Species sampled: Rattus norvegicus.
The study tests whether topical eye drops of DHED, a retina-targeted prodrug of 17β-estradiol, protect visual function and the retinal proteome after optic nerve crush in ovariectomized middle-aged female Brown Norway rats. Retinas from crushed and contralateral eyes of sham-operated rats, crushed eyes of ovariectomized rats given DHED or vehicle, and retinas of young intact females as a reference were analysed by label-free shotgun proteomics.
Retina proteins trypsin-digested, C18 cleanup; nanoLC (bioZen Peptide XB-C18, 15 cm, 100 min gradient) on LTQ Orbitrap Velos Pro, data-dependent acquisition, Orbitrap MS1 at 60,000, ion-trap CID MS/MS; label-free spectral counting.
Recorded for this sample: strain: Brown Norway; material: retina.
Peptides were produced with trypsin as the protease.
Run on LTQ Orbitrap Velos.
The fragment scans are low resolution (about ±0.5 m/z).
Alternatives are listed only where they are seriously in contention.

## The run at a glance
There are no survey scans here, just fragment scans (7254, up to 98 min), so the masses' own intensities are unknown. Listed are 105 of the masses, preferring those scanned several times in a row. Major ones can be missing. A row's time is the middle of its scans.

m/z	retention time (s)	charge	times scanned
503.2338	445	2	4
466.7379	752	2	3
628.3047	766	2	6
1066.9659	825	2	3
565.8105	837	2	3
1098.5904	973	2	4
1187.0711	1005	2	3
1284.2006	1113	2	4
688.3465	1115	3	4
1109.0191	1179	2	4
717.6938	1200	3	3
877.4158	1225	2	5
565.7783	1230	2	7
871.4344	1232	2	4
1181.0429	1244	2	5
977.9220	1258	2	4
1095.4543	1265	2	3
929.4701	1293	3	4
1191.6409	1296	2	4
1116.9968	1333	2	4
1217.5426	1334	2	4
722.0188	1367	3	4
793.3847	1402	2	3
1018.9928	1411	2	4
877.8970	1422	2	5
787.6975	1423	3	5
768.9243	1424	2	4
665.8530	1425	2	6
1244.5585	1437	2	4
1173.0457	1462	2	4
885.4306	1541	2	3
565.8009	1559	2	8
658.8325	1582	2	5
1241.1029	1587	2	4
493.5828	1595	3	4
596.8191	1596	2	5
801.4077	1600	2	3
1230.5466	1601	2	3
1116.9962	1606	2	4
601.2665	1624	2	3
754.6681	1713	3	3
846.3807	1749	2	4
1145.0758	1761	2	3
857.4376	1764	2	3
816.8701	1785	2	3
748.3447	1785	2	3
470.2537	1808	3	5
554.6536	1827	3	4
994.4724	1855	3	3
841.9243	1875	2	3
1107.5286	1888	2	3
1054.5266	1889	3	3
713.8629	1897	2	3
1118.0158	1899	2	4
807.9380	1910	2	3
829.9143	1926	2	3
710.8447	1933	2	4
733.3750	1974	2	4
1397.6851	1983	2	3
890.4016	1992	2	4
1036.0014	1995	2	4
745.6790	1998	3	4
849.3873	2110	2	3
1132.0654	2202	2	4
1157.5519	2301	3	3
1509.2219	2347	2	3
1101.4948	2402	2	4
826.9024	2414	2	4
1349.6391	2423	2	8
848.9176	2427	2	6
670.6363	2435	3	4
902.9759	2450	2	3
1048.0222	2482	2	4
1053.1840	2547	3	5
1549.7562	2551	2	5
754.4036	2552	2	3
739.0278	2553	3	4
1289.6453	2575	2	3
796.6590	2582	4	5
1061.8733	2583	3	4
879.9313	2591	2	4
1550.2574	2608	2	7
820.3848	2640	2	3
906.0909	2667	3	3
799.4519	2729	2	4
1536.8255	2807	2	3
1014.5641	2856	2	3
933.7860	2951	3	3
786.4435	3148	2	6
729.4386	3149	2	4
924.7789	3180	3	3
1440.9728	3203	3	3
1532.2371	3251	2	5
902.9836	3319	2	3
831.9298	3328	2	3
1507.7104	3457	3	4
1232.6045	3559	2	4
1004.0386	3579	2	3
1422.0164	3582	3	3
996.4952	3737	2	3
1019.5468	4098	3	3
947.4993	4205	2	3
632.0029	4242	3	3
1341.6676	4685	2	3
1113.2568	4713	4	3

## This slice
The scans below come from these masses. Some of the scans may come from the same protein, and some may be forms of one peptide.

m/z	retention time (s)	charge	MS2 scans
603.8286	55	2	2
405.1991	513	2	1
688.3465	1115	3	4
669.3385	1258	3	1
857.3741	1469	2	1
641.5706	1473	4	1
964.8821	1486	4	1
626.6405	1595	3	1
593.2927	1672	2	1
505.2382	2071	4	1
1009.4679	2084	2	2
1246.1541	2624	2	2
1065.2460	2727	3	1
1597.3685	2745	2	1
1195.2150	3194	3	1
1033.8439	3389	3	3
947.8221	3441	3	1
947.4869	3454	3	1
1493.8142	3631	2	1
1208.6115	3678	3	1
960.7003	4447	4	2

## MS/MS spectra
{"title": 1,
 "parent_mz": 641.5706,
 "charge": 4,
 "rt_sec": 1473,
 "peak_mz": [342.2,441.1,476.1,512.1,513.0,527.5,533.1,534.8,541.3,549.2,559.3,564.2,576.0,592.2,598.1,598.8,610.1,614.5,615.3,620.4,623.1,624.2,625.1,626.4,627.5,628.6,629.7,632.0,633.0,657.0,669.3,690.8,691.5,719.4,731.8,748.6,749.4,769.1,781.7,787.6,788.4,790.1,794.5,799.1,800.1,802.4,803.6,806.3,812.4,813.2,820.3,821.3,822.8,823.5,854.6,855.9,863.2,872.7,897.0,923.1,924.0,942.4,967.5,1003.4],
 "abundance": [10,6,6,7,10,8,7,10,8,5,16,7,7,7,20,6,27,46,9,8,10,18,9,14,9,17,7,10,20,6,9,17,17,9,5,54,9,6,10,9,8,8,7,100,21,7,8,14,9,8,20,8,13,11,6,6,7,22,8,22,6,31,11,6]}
Ion assignments: y12^2 690.8 | y13^2 748.6 | y14^2 799.1 | y15^2 872.7 | y16^2 923.1 | y17^3 669.3 | b5 559.3 | b6 719.4 | b7 820.3 | b8 967.5 | b9^2 534.8 | b20^3 787.6 | b3-NH3 342.2 | b5-H2O 541.3 | b7-H2O 802.4 | b7 isotope 821.3
Candidates, best first:
1) KTETVC[Carbamidomethyl]TFTDGALVQHQKWEGK (very high)
From: Fatty acid-binding protein 5 (Fabp5, P55053)

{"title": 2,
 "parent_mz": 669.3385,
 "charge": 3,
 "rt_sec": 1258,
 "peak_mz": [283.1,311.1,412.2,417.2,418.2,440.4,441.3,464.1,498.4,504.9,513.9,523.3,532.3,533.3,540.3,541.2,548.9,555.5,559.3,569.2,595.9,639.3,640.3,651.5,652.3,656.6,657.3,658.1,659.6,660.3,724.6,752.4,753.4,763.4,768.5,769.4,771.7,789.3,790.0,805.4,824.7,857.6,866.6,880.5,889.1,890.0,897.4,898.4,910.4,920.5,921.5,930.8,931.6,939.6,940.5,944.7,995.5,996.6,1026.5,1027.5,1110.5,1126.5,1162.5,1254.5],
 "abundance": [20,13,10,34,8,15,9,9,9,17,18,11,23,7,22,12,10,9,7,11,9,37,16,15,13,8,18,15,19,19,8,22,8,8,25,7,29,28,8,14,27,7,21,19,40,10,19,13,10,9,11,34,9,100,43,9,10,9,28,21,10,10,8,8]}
Ion assignments: y3 412.2 | y4 540.3 | y5 639.3 | y6 752.4 | y8 880.5 | y9 995.5 | y9^2 498.4 | y10^2 548.9 | y13^2 724.6 | y15^2 824.7 | y16^2 889.1 | y17^2 939.6 | b5 559.3 | b7 763.4 | b8 910.4 | b10 1126.5 | b12 1254.5 | b16^2 866.6 | b17^2 930.8 | y4-NH3 523.3 | y7-H2O 805.4 | b16-H2O^2 857.6 | b17-H2O^2 921.5 | y5 isotope 640.3 | y6 isotope 753.4
Candidates, best first:
1) KTETVCTFTDGALVQHQK (very high)
From: Fatty acid-binding protein 5 (Fabp5, P55053)

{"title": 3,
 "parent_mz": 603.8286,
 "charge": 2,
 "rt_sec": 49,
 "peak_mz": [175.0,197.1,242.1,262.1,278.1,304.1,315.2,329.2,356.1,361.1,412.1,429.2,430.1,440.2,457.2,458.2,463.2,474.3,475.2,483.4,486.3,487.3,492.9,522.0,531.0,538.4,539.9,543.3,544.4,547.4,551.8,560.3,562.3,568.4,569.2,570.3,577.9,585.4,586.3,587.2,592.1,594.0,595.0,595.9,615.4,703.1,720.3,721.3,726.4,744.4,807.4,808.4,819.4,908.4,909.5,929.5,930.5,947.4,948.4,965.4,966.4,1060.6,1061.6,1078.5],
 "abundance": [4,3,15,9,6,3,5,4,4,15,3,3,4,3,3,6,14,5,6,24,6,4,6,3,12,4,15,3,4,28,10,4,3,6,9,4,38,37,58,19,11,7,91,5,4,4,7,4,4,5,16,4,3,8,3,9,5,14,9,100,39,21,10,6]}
Ion assignments: y2 278.1 | y4 463.2 | y5 592.1 | y6 720.3 | y6^2 361.1 | y7 807.4 | y8 908.4 | y9 965.4 | y9^2 483.4 | y10^2 547.4 | b2 242.1 | b5 487.3 | b6 615.4 | b7 744.4 | b9 929.5 | b10 1060.6 | b10^2 531.0 | y9-H2O 947.4 | b7-H2O 726.4 | prec-H2O^2 595.0 | y6 isotope 721.3 | y7 isotope 808.4 | y8 isotope 909.5 | b9 isotope 930.5 | y9 isotope 966.4 | b10 isotope 1061.6
Candidates, best first:
1) LKGTSKENAMK (very high)
From: Acyl-CoA-binding protein (Dbi, P11030)

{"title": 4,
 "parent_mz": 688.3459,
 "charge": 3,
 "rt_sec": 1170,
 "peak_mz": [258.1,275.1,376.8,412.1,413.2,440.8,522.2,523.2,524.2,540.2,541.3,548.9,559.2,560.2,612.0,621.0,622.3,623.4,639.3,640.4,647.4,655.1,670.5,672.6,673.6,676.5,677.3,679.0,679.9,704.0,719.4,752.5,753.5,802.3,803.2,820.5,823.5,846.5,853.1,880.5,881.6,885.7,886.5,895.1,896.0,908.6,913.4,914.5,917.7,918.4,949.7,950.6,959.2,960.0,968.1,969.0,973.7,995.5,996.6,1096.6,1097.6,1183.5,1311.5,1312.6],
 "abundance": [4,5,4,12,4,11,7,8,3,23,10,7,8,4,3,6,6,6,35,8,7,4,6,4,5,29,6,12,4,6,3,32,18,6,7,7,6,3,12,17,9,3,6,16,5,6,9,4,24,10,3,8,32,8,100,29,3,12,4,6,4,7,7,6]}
Relative to scan 2, this peptide measures about 57.02 Da heavier. The peaks in common include that scan's b5, y3, y4, y5, y6, y8, y9 and y10^2. Shifted by that mass, divided by the ion's charge: that scan's b7 to 820.5, b10 to 1183.5, b12 to 1311.5, b16^2 to 895.1, b17^2 to 959.2.
Ion assignments: y2 275.1 | y3 412.1 | y4 540.2 | y5 639.3 | y6 752.5 | y6^2 376.8 | y7 823.5 | y8 880.5 | y8^2 440.8 | y9 995.5 | y10 1096.6 | y10^2 548.9 | y15^2 853.1 | y16^2 917.7 | y17^2 968.1 | b5 559.2 | b6 719.4 | b7 820.5 | b10 1183.5 | b11^2 621.0 | b12 1311.5 | b16^2 895.1 | b17^2 959.2 | y2-NH3 258.1 | y4-H2O 522.2 | y4-NH3 523.2 | b7-NH3 803.2 | y3 isotope 413.2 | y4-NH3 isotope 524.2 | y4 isotope 541.3 | y5 isotope 640.4 | y6 isotope 753.5 | y8 isotope 881.6 | y9 isotope 996.6 | y10 isotope 1097.6 | b12 isotope 1312.6
Candidates, best first:
1) KTETVC[Carbamidomethyl]TFTDGALVQHQK (very high)
From: Fatty acid-binding protein 5 (Fabp5, P55053)

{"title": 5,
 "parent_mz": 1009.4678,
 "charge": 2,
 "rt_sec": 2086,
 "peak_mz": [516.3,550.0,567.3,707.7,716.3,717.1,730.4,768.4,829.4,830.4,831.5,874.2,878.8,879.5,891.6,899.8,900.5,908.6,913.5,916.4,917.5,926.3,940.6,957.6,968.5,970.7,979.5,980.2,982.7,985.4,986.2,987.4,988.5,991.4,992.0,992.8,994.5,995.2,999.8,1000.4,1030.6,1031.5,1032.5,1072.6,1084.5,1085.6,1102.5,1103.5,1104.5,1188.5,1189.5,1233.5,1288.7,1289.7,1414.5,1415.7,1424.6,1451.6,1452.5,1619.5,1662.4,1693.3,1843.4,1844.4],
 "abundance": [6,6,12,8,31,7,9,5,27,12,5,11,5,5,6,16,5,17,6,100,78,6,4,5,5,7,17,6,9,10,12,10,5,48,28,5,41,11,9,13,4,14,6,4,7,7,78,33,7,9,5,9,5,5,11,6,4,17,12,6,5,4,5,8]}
Ion assignments: y5 567.3 | y6 730.4 | y7 916.4 | y8 1031.5 | y8^2 516.3 | y11^2 716.3 | y13^2 874.2 | b8 987.4 | b9 1102.5 | b10 1288.7 | b11 1451.6 | y14-H2O^2 908.6 | b9-H2O 1084.5 | prec-H2O^2 1000.4 | b8 isotope 988.5 | y8 isotope 1032.5 | b9 isotope 1103.5 | b10 isotope 1289.7 | b11 isotope 1452.5
Candidates, best first:
1) SPSWEPFRDWYPAHSR (very high)
From: Heat shock protein beta-1 (Hspb1, P42930)

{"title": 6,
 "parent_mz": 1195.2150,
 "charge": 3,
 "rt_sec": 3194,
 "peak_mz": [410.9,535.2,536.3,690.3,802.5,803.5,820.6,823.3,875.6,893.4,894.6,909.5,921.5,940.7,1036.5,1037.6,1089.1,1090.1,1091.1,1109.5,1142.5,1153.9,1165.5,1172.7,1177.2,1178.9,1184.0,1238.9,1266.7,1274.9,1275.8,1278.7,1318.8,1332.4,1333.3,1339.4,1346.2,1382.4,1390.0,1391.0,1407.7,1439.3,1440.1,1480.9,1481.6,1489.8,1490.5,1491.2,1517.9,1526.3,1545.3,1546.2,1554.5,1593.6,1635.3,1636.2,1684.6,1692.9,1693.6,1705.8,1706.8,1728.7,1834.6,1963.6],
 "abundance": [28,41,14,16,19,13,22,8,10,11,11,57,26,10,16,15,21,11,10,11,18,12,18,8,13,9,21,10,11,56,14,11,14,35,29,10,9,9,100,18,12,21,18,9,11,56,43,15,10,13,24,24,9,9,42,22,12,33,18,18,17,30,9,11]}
Ion assignments: y4 535.2 | y7 820.6 | y7^2 410.9 | y15^2 875.6 | y19^2 1089.1 | y20^2 1153.9 | y22^2 1274.9 | y23^2 1332.4 | y24^2 1390.0 | y26^2 1489.8 | y28^2 1635.3 | y29^2 1692.9 | y30^2 1728.7 | b8 921.5 | b9 1036.5 | b10 1165.5 | b11 1278.7 | b12 1407.7 | b15 1705.8 | y7-H2O 802.5 | y26-H2O^2 1480.9 | a8 893.4 | b25^2 or y25^2 1439.3 | y4 isotope 536.3 | y7-H2O isotope 803.5 | b15 isotope 1706.8
Candidates, best first:
1) KADYQTVDDEIEANIEEIEANEEDIGDGFRR (very high)
From: Calpain-2 catalytic subunit (Capn2, Q07009)

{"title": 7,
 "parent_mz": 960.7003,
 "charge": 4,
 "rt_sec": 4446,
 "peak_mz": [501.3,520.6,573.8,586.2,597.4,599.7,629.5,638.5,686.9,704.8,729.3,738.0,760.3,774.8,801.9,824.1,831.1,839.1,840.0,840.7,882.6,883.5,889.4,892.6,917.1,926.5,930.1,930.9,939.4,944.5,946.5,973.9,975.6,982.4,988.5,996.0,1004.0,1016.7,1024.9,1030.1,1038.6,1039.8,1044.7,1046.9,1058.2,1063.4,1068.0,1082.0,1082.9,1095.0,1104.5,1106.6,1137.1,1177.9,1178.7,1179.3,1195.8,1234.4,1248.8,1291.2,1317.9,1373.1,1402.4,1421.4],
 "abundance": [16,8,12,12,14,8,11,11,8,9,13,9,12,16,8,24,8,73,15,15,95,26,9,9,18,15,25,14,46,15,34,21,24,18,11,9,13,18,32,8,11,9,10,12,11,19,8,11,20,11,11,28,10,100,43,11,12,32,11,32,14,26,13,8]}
Ion assignments: y8^2 501.3 | y12^2 729.3 | y16^2 939.4 | y18^2 1024.9 | y19^2 1104.5 | y20^2 1177.9 | y21^2 1234.4 | y22^2 1291.2 | b4 597.4 | b7 988.5 | b11^2 686.9 | b15^2 946.5 | b17^2 1038.6 | b18^2 or y28^3 1082.0
Candidates, best first:
1) WIHC[Carbamidomethyl]FEDVTAIIFC[Carbamidomethyl]VALSGYDQ[Deamidated]VLHEDETTNR (low)
2) WIHC[Carbamidomethyl]FEDVTAIIFC[Carbamidomethyl]VALSGYDQVLHEDETTN[Deamidated]R (very low)
The peaks do not settle the modification site.
From: Guanine nucleotide-binding protein G(o) subunit alpha (Gnao1, P59215), if the peptide is right

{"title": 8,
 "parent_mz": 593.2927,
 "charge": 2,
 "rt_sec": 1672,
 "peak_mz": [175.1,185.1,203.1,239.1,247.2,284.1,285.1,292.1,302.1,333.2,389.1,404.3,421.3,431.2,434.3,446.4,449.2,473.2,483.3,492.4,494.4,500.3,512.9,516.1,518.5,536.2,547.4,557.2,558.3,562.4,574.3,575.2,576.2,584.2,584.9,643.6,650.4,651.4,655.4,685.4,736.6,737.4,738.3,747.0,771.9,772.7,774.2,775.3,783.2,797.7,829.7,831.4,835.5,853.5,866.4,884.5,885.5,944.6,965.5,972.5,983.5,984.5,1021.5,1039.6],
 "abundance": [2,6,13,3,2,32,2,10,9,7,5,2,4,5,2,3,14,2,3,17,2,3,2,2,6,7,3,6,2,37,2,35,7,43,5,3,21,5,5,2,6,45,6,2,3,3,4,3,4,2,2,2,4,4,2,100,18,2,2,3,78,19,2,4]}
Ion assignments: y3 333.2 | y4 446.4 | y5 547.4 | y6 650.4 | y7 737.4 | y8 884.5 | y9 983.5 | y9^2 492.4 | b2 203.1 | b3 302.1 | b4 449.2 | b5 536.2 | b8 853.5 | b10 1039.6 | y8-H2O 866.4 | y9-H2O 965.5 | b2-H2O 185.1 | b3-H2O 284.1 | b4-H2O 431.2 | b8-H2O 835.5 | b10-H2O 1021.5 | a2 175.1 | a4 421.3 | prec-H2O^2 584.2 | y6 isotope 651.4 | y7 isotope 738.3 | y8 isotope 885.5 | y9 isotope 984.5
Candidates, best first:
1) TTVFSCTLGEK (very high)
From: Fatty acid-binding protein 5 (Fabp5, P55053)

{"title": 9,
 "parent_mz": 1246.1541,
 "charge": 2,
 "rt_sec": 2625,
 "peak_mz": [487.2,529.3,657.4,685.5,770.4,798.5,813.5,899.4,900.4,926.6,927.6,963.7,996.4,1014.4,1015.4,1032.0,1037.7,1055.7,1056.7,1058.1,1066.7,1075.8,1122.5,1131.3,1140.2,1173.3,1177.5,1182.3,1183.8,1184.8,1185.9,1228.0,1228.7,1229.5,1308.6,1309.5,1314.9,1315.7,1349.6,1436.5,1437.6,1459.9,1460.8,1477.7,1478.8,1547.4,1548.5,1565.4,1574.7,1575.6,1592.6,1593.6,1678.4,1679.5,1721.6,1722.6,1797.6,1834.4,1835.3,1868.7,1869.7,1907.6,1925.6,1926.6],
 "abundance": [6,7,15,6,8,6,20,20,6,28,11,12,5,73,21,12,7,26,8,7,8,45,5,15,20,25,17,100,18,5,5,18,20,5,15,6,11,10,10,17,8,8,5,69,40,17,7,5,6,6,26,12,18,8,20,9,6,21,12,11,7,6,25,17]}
Ion assignments: y4 487.2 | y6 657.4 | y8 813.5 | y9 926.6 | y10 1055.7 | y11 1183.8 | y12 1314.9 | y13 1477.7 | y17^2 963.7 | y18^2 1032.0 | y19^2 1075.8 | y20^2 1140.2 | b7 770.4 | b8 899.4 | b9 1014.4 | b10 1177.5 | b11 1308.6 | b12 1436.5 | b13 1565.4 | b21^2 1173.3 | y10-H2O 1037.7 | y13-H2O 1459.9 | y14-H2O 1574.7 | y19-H2O^2 1066.7 | b9-H2O 996.4 | b8 isotope 900.4 | y9 isotope 927.6 | b9 isotope 1015.4 | y10 isotope 1056.7 | y11 isotope 1184.8 | b11 isotope 1309.5 | y12 isotope 1315.7 | b12 isotope 1437.6 | y13 isotope 1478.8 | y14-H2O isotope 1575.6
Candidates, best first:
1) LVESHGFEDYMKELGVGLALRK (very high)
From: Fatty acid-binding protein 5 (Fabp5, P55053)

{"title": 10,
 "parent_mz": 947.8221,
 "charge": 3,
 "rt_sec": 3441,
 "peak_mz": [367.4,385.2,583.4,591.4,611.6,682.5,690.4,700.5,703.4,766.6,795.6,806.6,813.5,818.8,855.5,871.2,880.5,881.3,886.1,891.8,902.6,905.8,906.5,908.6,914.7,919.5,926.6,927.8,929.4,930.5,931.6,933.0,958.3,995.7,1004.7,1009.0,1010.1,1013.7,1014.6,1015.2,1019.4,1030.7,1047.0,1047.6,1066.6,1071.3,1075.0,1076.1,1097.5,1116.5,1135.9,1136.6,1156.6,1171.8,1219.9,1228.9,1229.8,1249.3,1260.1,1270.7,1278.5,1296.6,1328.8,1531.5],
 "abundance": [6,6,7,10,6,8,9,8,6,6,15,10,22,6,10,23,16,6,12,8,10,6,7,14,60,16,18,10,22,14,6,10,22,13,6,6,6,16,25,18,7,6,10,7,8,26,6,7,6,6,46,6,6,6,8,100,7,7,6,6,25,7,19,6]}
Ion assignments: y12^2 806.6 | y13^2 871.2 | y14^2 914.7 | y15^2 958.3 | y17^2 1071.3 | y18^2 1135.9 | y19^2 1228.9 | y20^2 1278.5 | y21^2 1328.8 | b4 385.2 | b6 700.5 | b7 813.5 | b8 926.6 | b9 1013.7 | b4-H2O 367.4 | b6-H2O 682.5 | b7-H2O 795.6 | b8-H2O 908.6 | b9-H2O 995.7 | b8 isotope 927.8
Candidates, best first:
1) ALTVWELISSEYFTEEQRQELLR picked at isotope +1 (high)
2) ALTVWELISSEYFTEEQRQ[Deamidated]ELLR (very low)
Either deamidation, or the instrument picked a heavier isotope.
From: Plectin (Plec, P30427)

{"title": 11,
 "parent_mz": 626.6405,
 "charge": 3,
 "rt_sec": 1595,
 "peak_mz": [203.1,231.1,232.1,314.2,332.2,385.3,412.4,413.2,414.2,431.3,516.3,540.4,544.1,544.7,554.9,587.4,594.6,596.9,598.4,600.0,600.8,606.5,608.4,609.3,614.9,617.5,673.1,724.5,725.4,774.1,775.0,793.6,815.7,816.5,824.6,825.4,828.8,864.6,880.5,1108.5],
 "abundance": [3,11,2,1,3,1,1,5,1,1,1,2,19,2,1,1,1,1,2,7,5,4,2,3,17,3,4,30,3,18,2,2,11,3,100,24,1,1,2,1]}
Against scan 2, the neutral mass is about 128.09 Da lighter. Shared peaks include that scan's y8, y13^2 and y15^2.
Ion assignments: y8 880.5 | y12^2 673.1 | y13^2 724.5 | y14^2 774.1 | y15^2 824.6 | b2 231.1 | b3 332.2 | y15-H2O^2 815.7 | y15-H2O^3 544.1 | b4-H2O 413.2 | b15-H2O^2 793.6 | a2 203.1 | b4-H2O isotope 414.2
Candidates, best first:
1) TETVCTFTDGALVQHQK (high)
From: Fatty acid-binding protein 5 (Fabp5, P55053)

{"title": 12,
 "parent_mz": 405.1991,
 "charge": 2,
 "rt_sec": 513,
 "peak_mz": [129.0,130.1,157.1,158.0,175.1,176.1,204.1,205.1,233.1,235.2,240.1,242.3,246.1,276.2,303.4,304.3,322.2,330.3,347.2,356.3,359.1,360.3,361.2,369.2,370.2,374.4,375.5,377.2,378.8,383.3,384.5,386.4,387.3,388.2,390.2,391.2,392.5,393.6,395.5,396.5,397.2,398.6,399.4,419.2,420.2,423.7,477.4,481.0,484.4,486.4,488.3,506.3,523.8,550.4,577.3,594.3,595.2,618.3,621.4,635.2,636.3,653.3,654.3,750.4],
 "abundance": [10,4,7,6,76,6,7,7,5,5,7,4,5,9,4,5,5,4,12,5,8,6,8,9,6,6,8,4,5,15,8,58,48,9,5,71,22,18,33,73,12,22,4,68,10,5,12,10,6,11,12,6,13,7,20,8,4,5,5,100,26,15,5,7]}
Ion assignments: no ion series assigned
Candidates, best first: unassigned

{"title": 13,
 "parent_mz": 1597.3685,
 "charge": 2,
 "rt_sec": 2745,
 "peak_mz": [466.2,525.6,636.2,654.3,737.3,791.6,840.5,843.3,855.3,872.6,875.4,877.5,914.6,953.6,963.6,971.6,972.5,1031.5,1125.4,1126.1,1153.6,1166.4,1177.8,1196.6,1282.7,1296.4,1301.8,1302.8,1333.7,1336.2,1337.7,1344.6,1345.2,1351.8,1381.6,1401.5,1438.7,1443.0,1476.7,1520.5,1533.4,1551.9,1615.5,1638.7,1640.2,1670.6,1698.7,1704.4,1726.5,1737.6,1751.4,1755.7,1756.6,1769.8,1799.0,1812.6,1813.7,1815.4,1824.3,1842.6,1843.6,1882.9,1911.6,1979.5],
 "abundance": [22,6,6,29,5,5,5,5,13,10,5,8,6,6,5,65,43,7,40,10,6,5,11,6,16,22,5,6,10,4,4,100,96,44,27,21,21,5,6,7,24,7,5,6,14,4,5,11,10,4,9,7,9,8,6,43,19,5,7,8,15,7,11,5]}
Ion assignments: y6 654.3 | y11 1125.4 | y13 1351.8 | y14 1438.7 | y15 1551.9 | y16 1638.7 | y18 1812.6 | y26^2 1296.4 | y27^2 1344.6 | y28^2 1401.5 | y30^2 1533.4 | b9 971.6 | b12 1282.7 | b13 1381.6 | b17 1755.7 | y6-H2O 636.2 | y13-H2O 1333.7 | b9-H2O 953.6 | b9 isotope 972.5 | b17 isotope 1756.6 | y18 isotope 1813.7
Candidates, best first:
1) KYTLPPGVDPTLVSSSLSPEGTLTVEAPLPK (high)
From: Heat shock protein beta-1 (Hspb1, P42930)

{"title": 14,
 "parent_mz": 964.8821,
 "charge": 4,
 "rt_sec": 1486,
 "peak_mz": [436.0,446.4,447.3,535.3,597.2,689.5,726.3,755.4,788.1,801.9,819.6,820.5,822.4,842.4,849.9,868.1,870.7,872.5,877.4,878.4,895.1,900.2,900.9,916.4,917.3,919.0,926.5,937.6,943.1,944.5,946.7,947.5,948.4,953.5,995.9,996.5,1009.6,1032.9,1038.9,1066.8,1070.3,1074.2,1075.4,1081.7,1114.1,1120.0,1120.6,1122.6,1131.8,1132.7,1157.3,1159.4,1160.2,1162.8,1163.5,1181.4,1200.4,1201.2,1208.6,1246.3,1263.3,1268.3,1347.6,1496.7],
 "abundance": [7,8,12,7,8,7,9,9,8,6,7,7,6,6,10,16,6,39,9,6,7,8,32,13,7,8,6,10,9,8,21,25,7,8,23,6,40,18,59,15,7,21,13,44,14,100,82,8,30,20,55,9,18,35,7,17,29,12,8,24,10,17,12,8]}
Ion assignments: y15^2 916.4 | y17^2 1009.6 | y18^2 1074.2 | y19^2 1131.8 | y20^2 1181.4 | y23^3 919.0 | y26^3 1038.9 | y27^3 1081.7 | y28^3 1120.0 | y29^3 1162.8 | b12 1496.7 | y19-H2O^2 1122.6 | b5-H2O 597.2 | b6-H2O 726.3 | b10-H2O or y30^3 1200.4
Candidates, best first:
1) EEIQDEEDDDDYVDEGEEEEEEEEEGPRGEKR (high)
From: Acidic leucine-rich nuclear phosphoprotein 32 family member E (Anp32e, Q5XIE0)

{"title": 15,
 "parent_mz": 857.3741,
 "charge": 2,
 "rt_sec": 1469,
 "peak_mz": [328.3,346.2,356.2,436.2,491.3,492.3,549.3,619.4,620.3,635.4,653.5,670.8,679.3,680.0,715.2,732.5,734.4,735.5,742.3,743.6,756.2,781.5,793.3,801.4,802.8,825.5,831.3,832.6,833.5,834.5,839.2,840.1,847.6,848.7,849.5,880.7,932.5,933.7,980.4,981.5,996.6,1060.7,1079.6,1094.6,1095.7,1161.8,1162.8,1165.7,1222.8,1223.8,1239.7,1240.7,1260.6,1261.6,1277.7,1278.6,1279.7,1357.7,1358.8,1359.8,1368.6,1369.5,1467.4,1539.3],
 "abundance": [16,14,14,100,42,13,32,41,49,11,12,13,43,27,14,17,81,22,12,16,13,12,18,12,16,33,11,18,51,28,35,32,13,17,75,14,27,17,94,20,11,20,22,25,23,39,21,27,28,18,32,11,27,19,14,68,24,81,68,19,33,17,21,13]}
Ion assignments: y3 436.2 | y4 549.3 | y5 620.3 | y7 849.5 | y8 980.4 | y9 1079.6 | y10 1239.7 | y11 1368.6 | b3 346.2 | b5 635.4 | b6 734.4 | b9 1094.6 | b10 1165.7 | b11 1278.6 | b3-H2O 328.3 | b11-H2O 1260.6 | prec-H2O^2 848.7 | y8 isotope 981.5 | y10 isotope 1240.7 | b11 isotope 1279.7 | y11 isotope 1369.5
Candidates, best first:
1) M[Oxidation]VVEC[Carbamidomethyl]VMNN[Deamidated]AIC[Carbamidomethyl]TR (high)
2) M[Oxidation]VVEC[Carbamidomethyl]VMN[Deamidated]NAIC[Carbamidomethyl]TR (very low)
The peaks do not settle the modification site.
From: Fatty acid-binding protein 5 (Fabp5, P55053)

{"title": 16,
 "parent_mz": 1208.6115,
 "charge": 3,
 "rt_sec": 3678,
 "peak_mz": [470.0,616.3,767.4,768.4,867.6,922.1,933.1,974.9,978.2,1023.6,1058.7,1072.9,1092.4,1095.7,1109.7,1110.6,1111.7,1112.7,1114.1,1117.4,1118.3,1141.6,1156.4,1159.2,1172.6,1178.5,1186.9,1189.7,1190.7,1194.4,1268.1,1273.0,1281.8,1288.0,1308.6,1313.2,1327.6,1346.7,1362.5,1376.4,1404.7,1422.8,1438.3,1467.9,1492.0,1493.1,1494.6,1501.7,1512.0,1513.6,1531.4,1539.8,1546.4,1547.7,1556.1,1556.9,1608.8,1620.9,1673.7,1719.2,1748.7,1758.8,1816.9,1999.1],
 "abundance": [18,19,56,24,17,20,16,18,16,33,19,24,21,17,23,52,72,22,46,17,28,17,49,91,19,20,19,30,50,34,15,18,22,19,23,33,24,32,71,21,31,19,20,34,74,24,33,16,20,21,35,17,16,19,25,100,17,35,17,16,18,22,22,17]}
Ion assignments: y6 767.4 | y9 1023.6 | y10 1110.6 | y12 1308.6 | y14 1494.6 | y18^2 978.2 | y20^2 1092.4 | y22^2 1156.4 | y26^2 1362.5 | y29^2 1492.0 | y30^2 1556.1 | b16 1556.9 | b18 1816.9 | b31^2 1513.6 | b11-H2O 1095.7 | b16-NH3 1539.8 | b20-H2O 1999.1 | y6 isotope 768.4
Candidates, best first:
1) EAALKESGDVLLSGADIFAELGEVVSGAKPAYC[Carbamidomethyl]EK (high)
From: Ketimine reductase mu-crystallin (Crym, Q9QYU4)

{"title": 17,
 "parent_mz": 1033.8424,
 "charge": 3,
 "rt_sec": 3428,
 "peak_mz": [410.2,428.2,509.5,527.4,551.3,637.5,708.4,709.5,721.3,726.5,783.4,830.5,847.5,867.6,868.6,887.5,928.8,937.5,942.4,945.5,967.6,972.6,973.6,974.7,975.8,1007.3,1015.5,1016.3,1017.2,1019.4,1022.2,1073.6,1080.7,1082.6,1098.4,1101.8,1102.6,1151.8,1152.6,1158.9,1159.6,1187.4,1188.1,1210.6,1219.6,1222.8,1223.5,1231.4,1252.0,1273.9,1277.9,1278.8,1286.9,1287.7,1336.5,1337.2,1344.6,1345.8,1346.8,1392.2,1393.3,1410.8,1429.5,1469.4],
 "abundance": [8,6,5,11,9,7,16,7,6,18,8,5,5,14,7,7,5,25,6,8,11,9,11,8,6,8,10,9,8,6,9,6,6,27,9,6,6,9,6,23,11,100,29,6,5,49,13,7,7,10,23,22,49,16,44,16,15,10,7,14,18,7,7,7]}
Ion assignments: no ion series assigned
Candidates, best first: unassigned

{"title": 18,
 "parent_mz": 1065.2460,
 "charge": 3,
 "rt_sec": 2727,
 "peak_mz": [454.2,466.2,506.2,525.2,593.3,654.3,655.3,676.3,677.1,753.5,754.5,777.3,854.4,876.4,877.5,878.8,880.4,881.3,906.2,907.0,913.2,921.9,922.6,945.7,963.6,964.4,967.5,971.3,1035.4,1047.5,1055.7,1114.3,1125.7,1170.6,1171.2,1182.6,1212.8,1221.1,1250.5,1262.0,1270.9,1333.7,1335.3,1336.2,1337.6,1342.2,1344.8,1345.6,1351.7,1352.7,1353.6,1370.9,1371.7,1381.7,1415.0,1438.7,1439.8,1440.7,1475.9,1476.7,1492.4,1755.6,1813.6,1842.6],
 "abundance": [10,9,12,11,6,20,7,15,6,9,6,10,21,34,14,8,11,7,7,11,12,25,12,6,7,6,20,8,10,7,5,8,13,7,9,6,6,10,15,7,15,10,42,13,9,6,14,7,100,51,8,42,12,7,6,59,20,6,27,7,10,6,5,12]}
Same neutral mass as scan 13, in a different charge state and at about the same time. Shared peaks include that scan's b13, y6, y11, y13, y14 and y27^2.
Ion assignments: y4 454.2 | y5 525.2 | y6 654.3 | y7 753.5 | y8 854.4 | y9 967.5 | y11 1125.7 | y13 1351.7 | y13^2 676.3 | y14 1438.7 | y18^2 907.0 | y27^2 1344.8 | b4 506.2 | b13 1381.7 | b18^2 921.9 | b20^2 1035.4 | b22^2 1114.3 | b23^2 1170.6 | b24^2 1221.1 | b25^2 1270.9 | b26^2 1335.3 | b27^2 1370.9 | b29^2 1475.9 | y13-H2O 1333.7 | b18-H2O^2 913.2 | y6 isotope 655.3 | y7 isotope 754.5 | y13 isotope 1352.7 | y14 isotope 1439.8
Candidates, best first:
1) KYTLPPGVDPTLVSSSLSPEGTLTVEAPLPK (high)
From: Heat shock protein beta-1 (Hspb1, P42930)

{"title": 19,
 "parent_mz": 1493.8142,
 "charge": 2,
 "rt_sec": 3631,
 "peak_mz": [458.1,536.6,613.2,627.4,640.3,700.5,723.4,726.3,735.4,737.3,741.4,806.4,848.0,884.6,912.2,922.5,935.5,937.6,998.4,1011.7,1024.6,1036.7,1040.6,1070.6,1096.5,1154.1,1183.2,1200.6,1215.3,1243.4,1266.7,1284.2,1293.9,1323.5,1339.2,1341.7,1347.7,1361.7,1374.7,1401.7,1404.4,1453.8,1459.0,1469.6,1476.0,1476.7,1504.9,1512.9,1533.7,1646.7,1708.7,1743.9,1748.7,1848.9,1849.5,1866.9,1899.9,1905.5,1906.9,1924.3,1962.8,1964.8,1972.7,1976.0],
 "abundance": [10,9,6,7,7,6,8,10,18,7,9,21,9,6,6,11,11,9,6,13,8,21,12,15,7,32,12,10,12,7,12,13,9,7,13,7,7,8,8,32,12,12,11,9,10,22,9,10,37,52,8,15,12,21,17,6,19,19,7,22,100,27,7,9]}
Ion assignments: y6 735.4 | y7 806.4 | y8 935.5 | y9 1036.7 | y11 1266.7 | y13 1476.7 | y14 1533.7 | y15 1646.7 | y17 1848.9 | y19 1962.8 | y25^2 1293.9 | y27^2 1401.7 | b6 627.4 | b7 741.4 | b10 1024.6 | b15 1453.8 | y12-H2O 1361.7 | y16-H2O 1743.9 | b7-H2O 723.4 | b14-NH3 1323.5
Candidates, best first:
1) AITDIINIGIGGSDLGPLMVTEALKPYSK (very high)
From: Glucose-6-phosphate isomerase (Gpi, Q6P6V0)

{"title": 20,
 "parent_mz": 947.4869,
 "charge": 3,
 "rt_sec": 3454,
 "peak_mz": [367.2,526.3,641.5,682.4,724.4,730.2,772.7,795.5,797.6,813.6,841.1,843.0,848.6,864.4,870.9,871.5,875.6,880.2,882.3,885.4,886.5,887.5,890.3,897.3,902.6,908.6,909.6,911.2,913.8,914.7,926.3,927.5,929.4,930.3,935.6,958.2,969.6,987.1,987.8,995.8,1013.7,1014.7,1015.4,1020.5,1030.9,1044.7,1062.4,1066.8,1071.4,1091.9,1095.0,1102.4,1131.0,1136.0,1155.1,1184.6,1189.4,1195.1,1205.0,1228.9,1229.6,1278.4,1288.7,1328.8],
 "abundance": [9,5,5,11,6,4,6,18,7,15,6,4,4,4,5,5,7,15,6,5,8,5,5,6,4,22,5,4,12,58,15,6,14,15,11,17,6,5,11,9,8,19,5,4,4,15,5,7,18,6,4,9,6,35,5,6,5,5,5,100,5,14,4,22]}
Ion assignments: y13^2 870.9 | y14^2 914.7 | y15^2 958.2 | y16^2 1014.7 | y18^2 1136.0 | y19^2 1228.9 | y20^2 1278.4 | y21^2 1328.8 | b8 926.3 | b9 1013.7 | b11 1229.6 | b15^2 885.4 | b4-H2O 367.2 | b6-H2O 682.4 | b7-H2O 795.5 | b8-H2O 908.6 | b7 or y19-H2O^3 813.6 | y8 or y17^2 1071.4 | b8-H2O isotope 909.6 | b8 isotope 927.5
Candidates, best first:
1) ALTVWELISSEYFTEEQRQELLR (very high)
From: Plectin (Plec, P30427)

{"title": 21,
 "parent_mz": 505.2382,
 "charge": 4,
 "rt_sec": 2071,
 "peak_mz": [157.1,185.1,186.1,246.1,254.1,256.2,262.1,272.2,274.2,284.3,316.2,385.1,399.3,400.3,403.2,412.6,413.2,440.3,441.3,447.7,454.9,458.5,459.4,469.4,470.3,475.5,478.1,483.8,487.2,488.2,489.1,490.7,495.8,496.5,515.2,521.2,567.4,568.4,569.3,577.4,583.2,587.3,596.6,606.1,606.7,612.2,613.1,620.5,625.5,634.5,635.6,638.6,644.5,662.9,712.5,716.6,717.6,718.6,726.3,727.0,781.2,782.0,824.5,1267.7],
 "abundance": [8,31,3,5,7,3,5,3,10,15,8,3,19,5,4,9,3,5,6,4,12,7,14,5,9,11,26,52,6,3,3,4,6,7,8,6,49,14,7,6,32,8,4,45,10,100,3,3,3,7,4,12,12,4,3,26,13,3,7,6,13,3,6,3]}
Ion assignments: y2 262.1 | y3 399.3 | y4 470.3 | y5 567.4 | y5^2 284.3 | y11^2 716.6 | y11^3 478.1 | y12^2 781.2 | y13^3 583.2 | y14^3 612.2 | b2 185.1 | b3 272.2 | b5 587.3 | b11^2 726.3 | y15-H2O^3 638.6 | b3-H2O 254.1 | a2 or y1-H2O 157.1 | y15^3 or b10^2 644.5 | y3 isotope 400.3 | y5 isotope 568.4
Candidates, best first:
1) SPSWEPFRDWYPAHSR (very high)
From: Heat shock protein beta-1 (Hspb1, P42930)

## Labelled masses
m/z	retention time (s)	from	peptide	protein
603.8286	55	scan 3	LKGTSKENAMK	Dbi
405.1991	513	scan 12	no label	-
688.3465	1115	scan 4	KTETVC[Carbamidomethyl]TFTDGALVQHQK	Fabp5
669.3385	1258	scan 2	KTETVCTFTDGALVQHQK	Fabp5
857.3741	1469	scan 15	M[Oxidation]VVEC[Carbamidomethyl]VMNN[Deamidated]AIC[Carbamidomethyl]TR (site uncertain)	Fabp5
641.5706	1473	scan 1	KTETVC[Carbamidomethyl]TFTDGALVQHQKWEGK	Fabp5
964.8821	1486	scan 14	EEIQDEEDDDDYVDEGEEEEEEEEEGPRGEKR	Anp32e
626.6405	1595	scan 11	TETVCTFTDGALVQHQK	Fabp5
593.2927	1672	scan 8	TTVFSCTLGEK	Fabp5
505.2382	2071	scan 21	SPSWEPFRDWYPAHSR	Hspb1
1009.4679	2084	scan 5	SPSWEPFRDWYPAHSR	Hspb1
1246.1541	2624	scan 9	LVESHGFEDYMKELGVGLALRK	Fabp5
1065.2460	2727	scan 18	KYTLPPGVDPTLVSSSLSPEGTLTVEAPLPK	Hspb1
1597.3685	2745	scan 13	KYTLPPGVDPTLVSSSLSPEGTLTVEAPLPK	Hspb1
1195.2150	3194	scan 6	KADYQTVDDEIEANIEEIEANEEDIGDGFRR	Capn2
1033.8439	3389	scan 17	no label	-
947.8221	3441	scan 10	ALTVWELISSEYFTEEQRQELLR picked at isotope +1	Plec
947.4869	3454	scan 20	ALTVWELISSEYFTEEQRQELLR	Plec
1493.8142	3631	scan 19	AITDIINIGIGGSDLGPLMVTEALKPYSK	Gpi
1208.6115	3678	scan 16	EAALKESGDVLLSGADIFAELGEVVSGAKPAYC[Carbamidomethyl]EK	Crym
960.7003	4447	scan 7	WIHC[Carbamidomethyl]FEDVTAIIFC[Carbamidomethyl]VALSGYDQ[Deamidated]VLHEDETTNR (uncertain)	Gnao1, if the peptide is right

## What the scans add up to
- Scans 1, 2, 4, 8, 9, 11 and 15: 6 peptides of Fatty acid-binding protein 5 (Fabp5, P55053). These scans cover residues 13-34, 62-72, 82-103 and 116-129 of its 135 residues.
- Scans 5, 13, 18 and 21: 2 peptides of Heat shock protein beta-1 (Hspb1, P42930). These scans cover residues 13-28 and 145-175 of its 206 residues.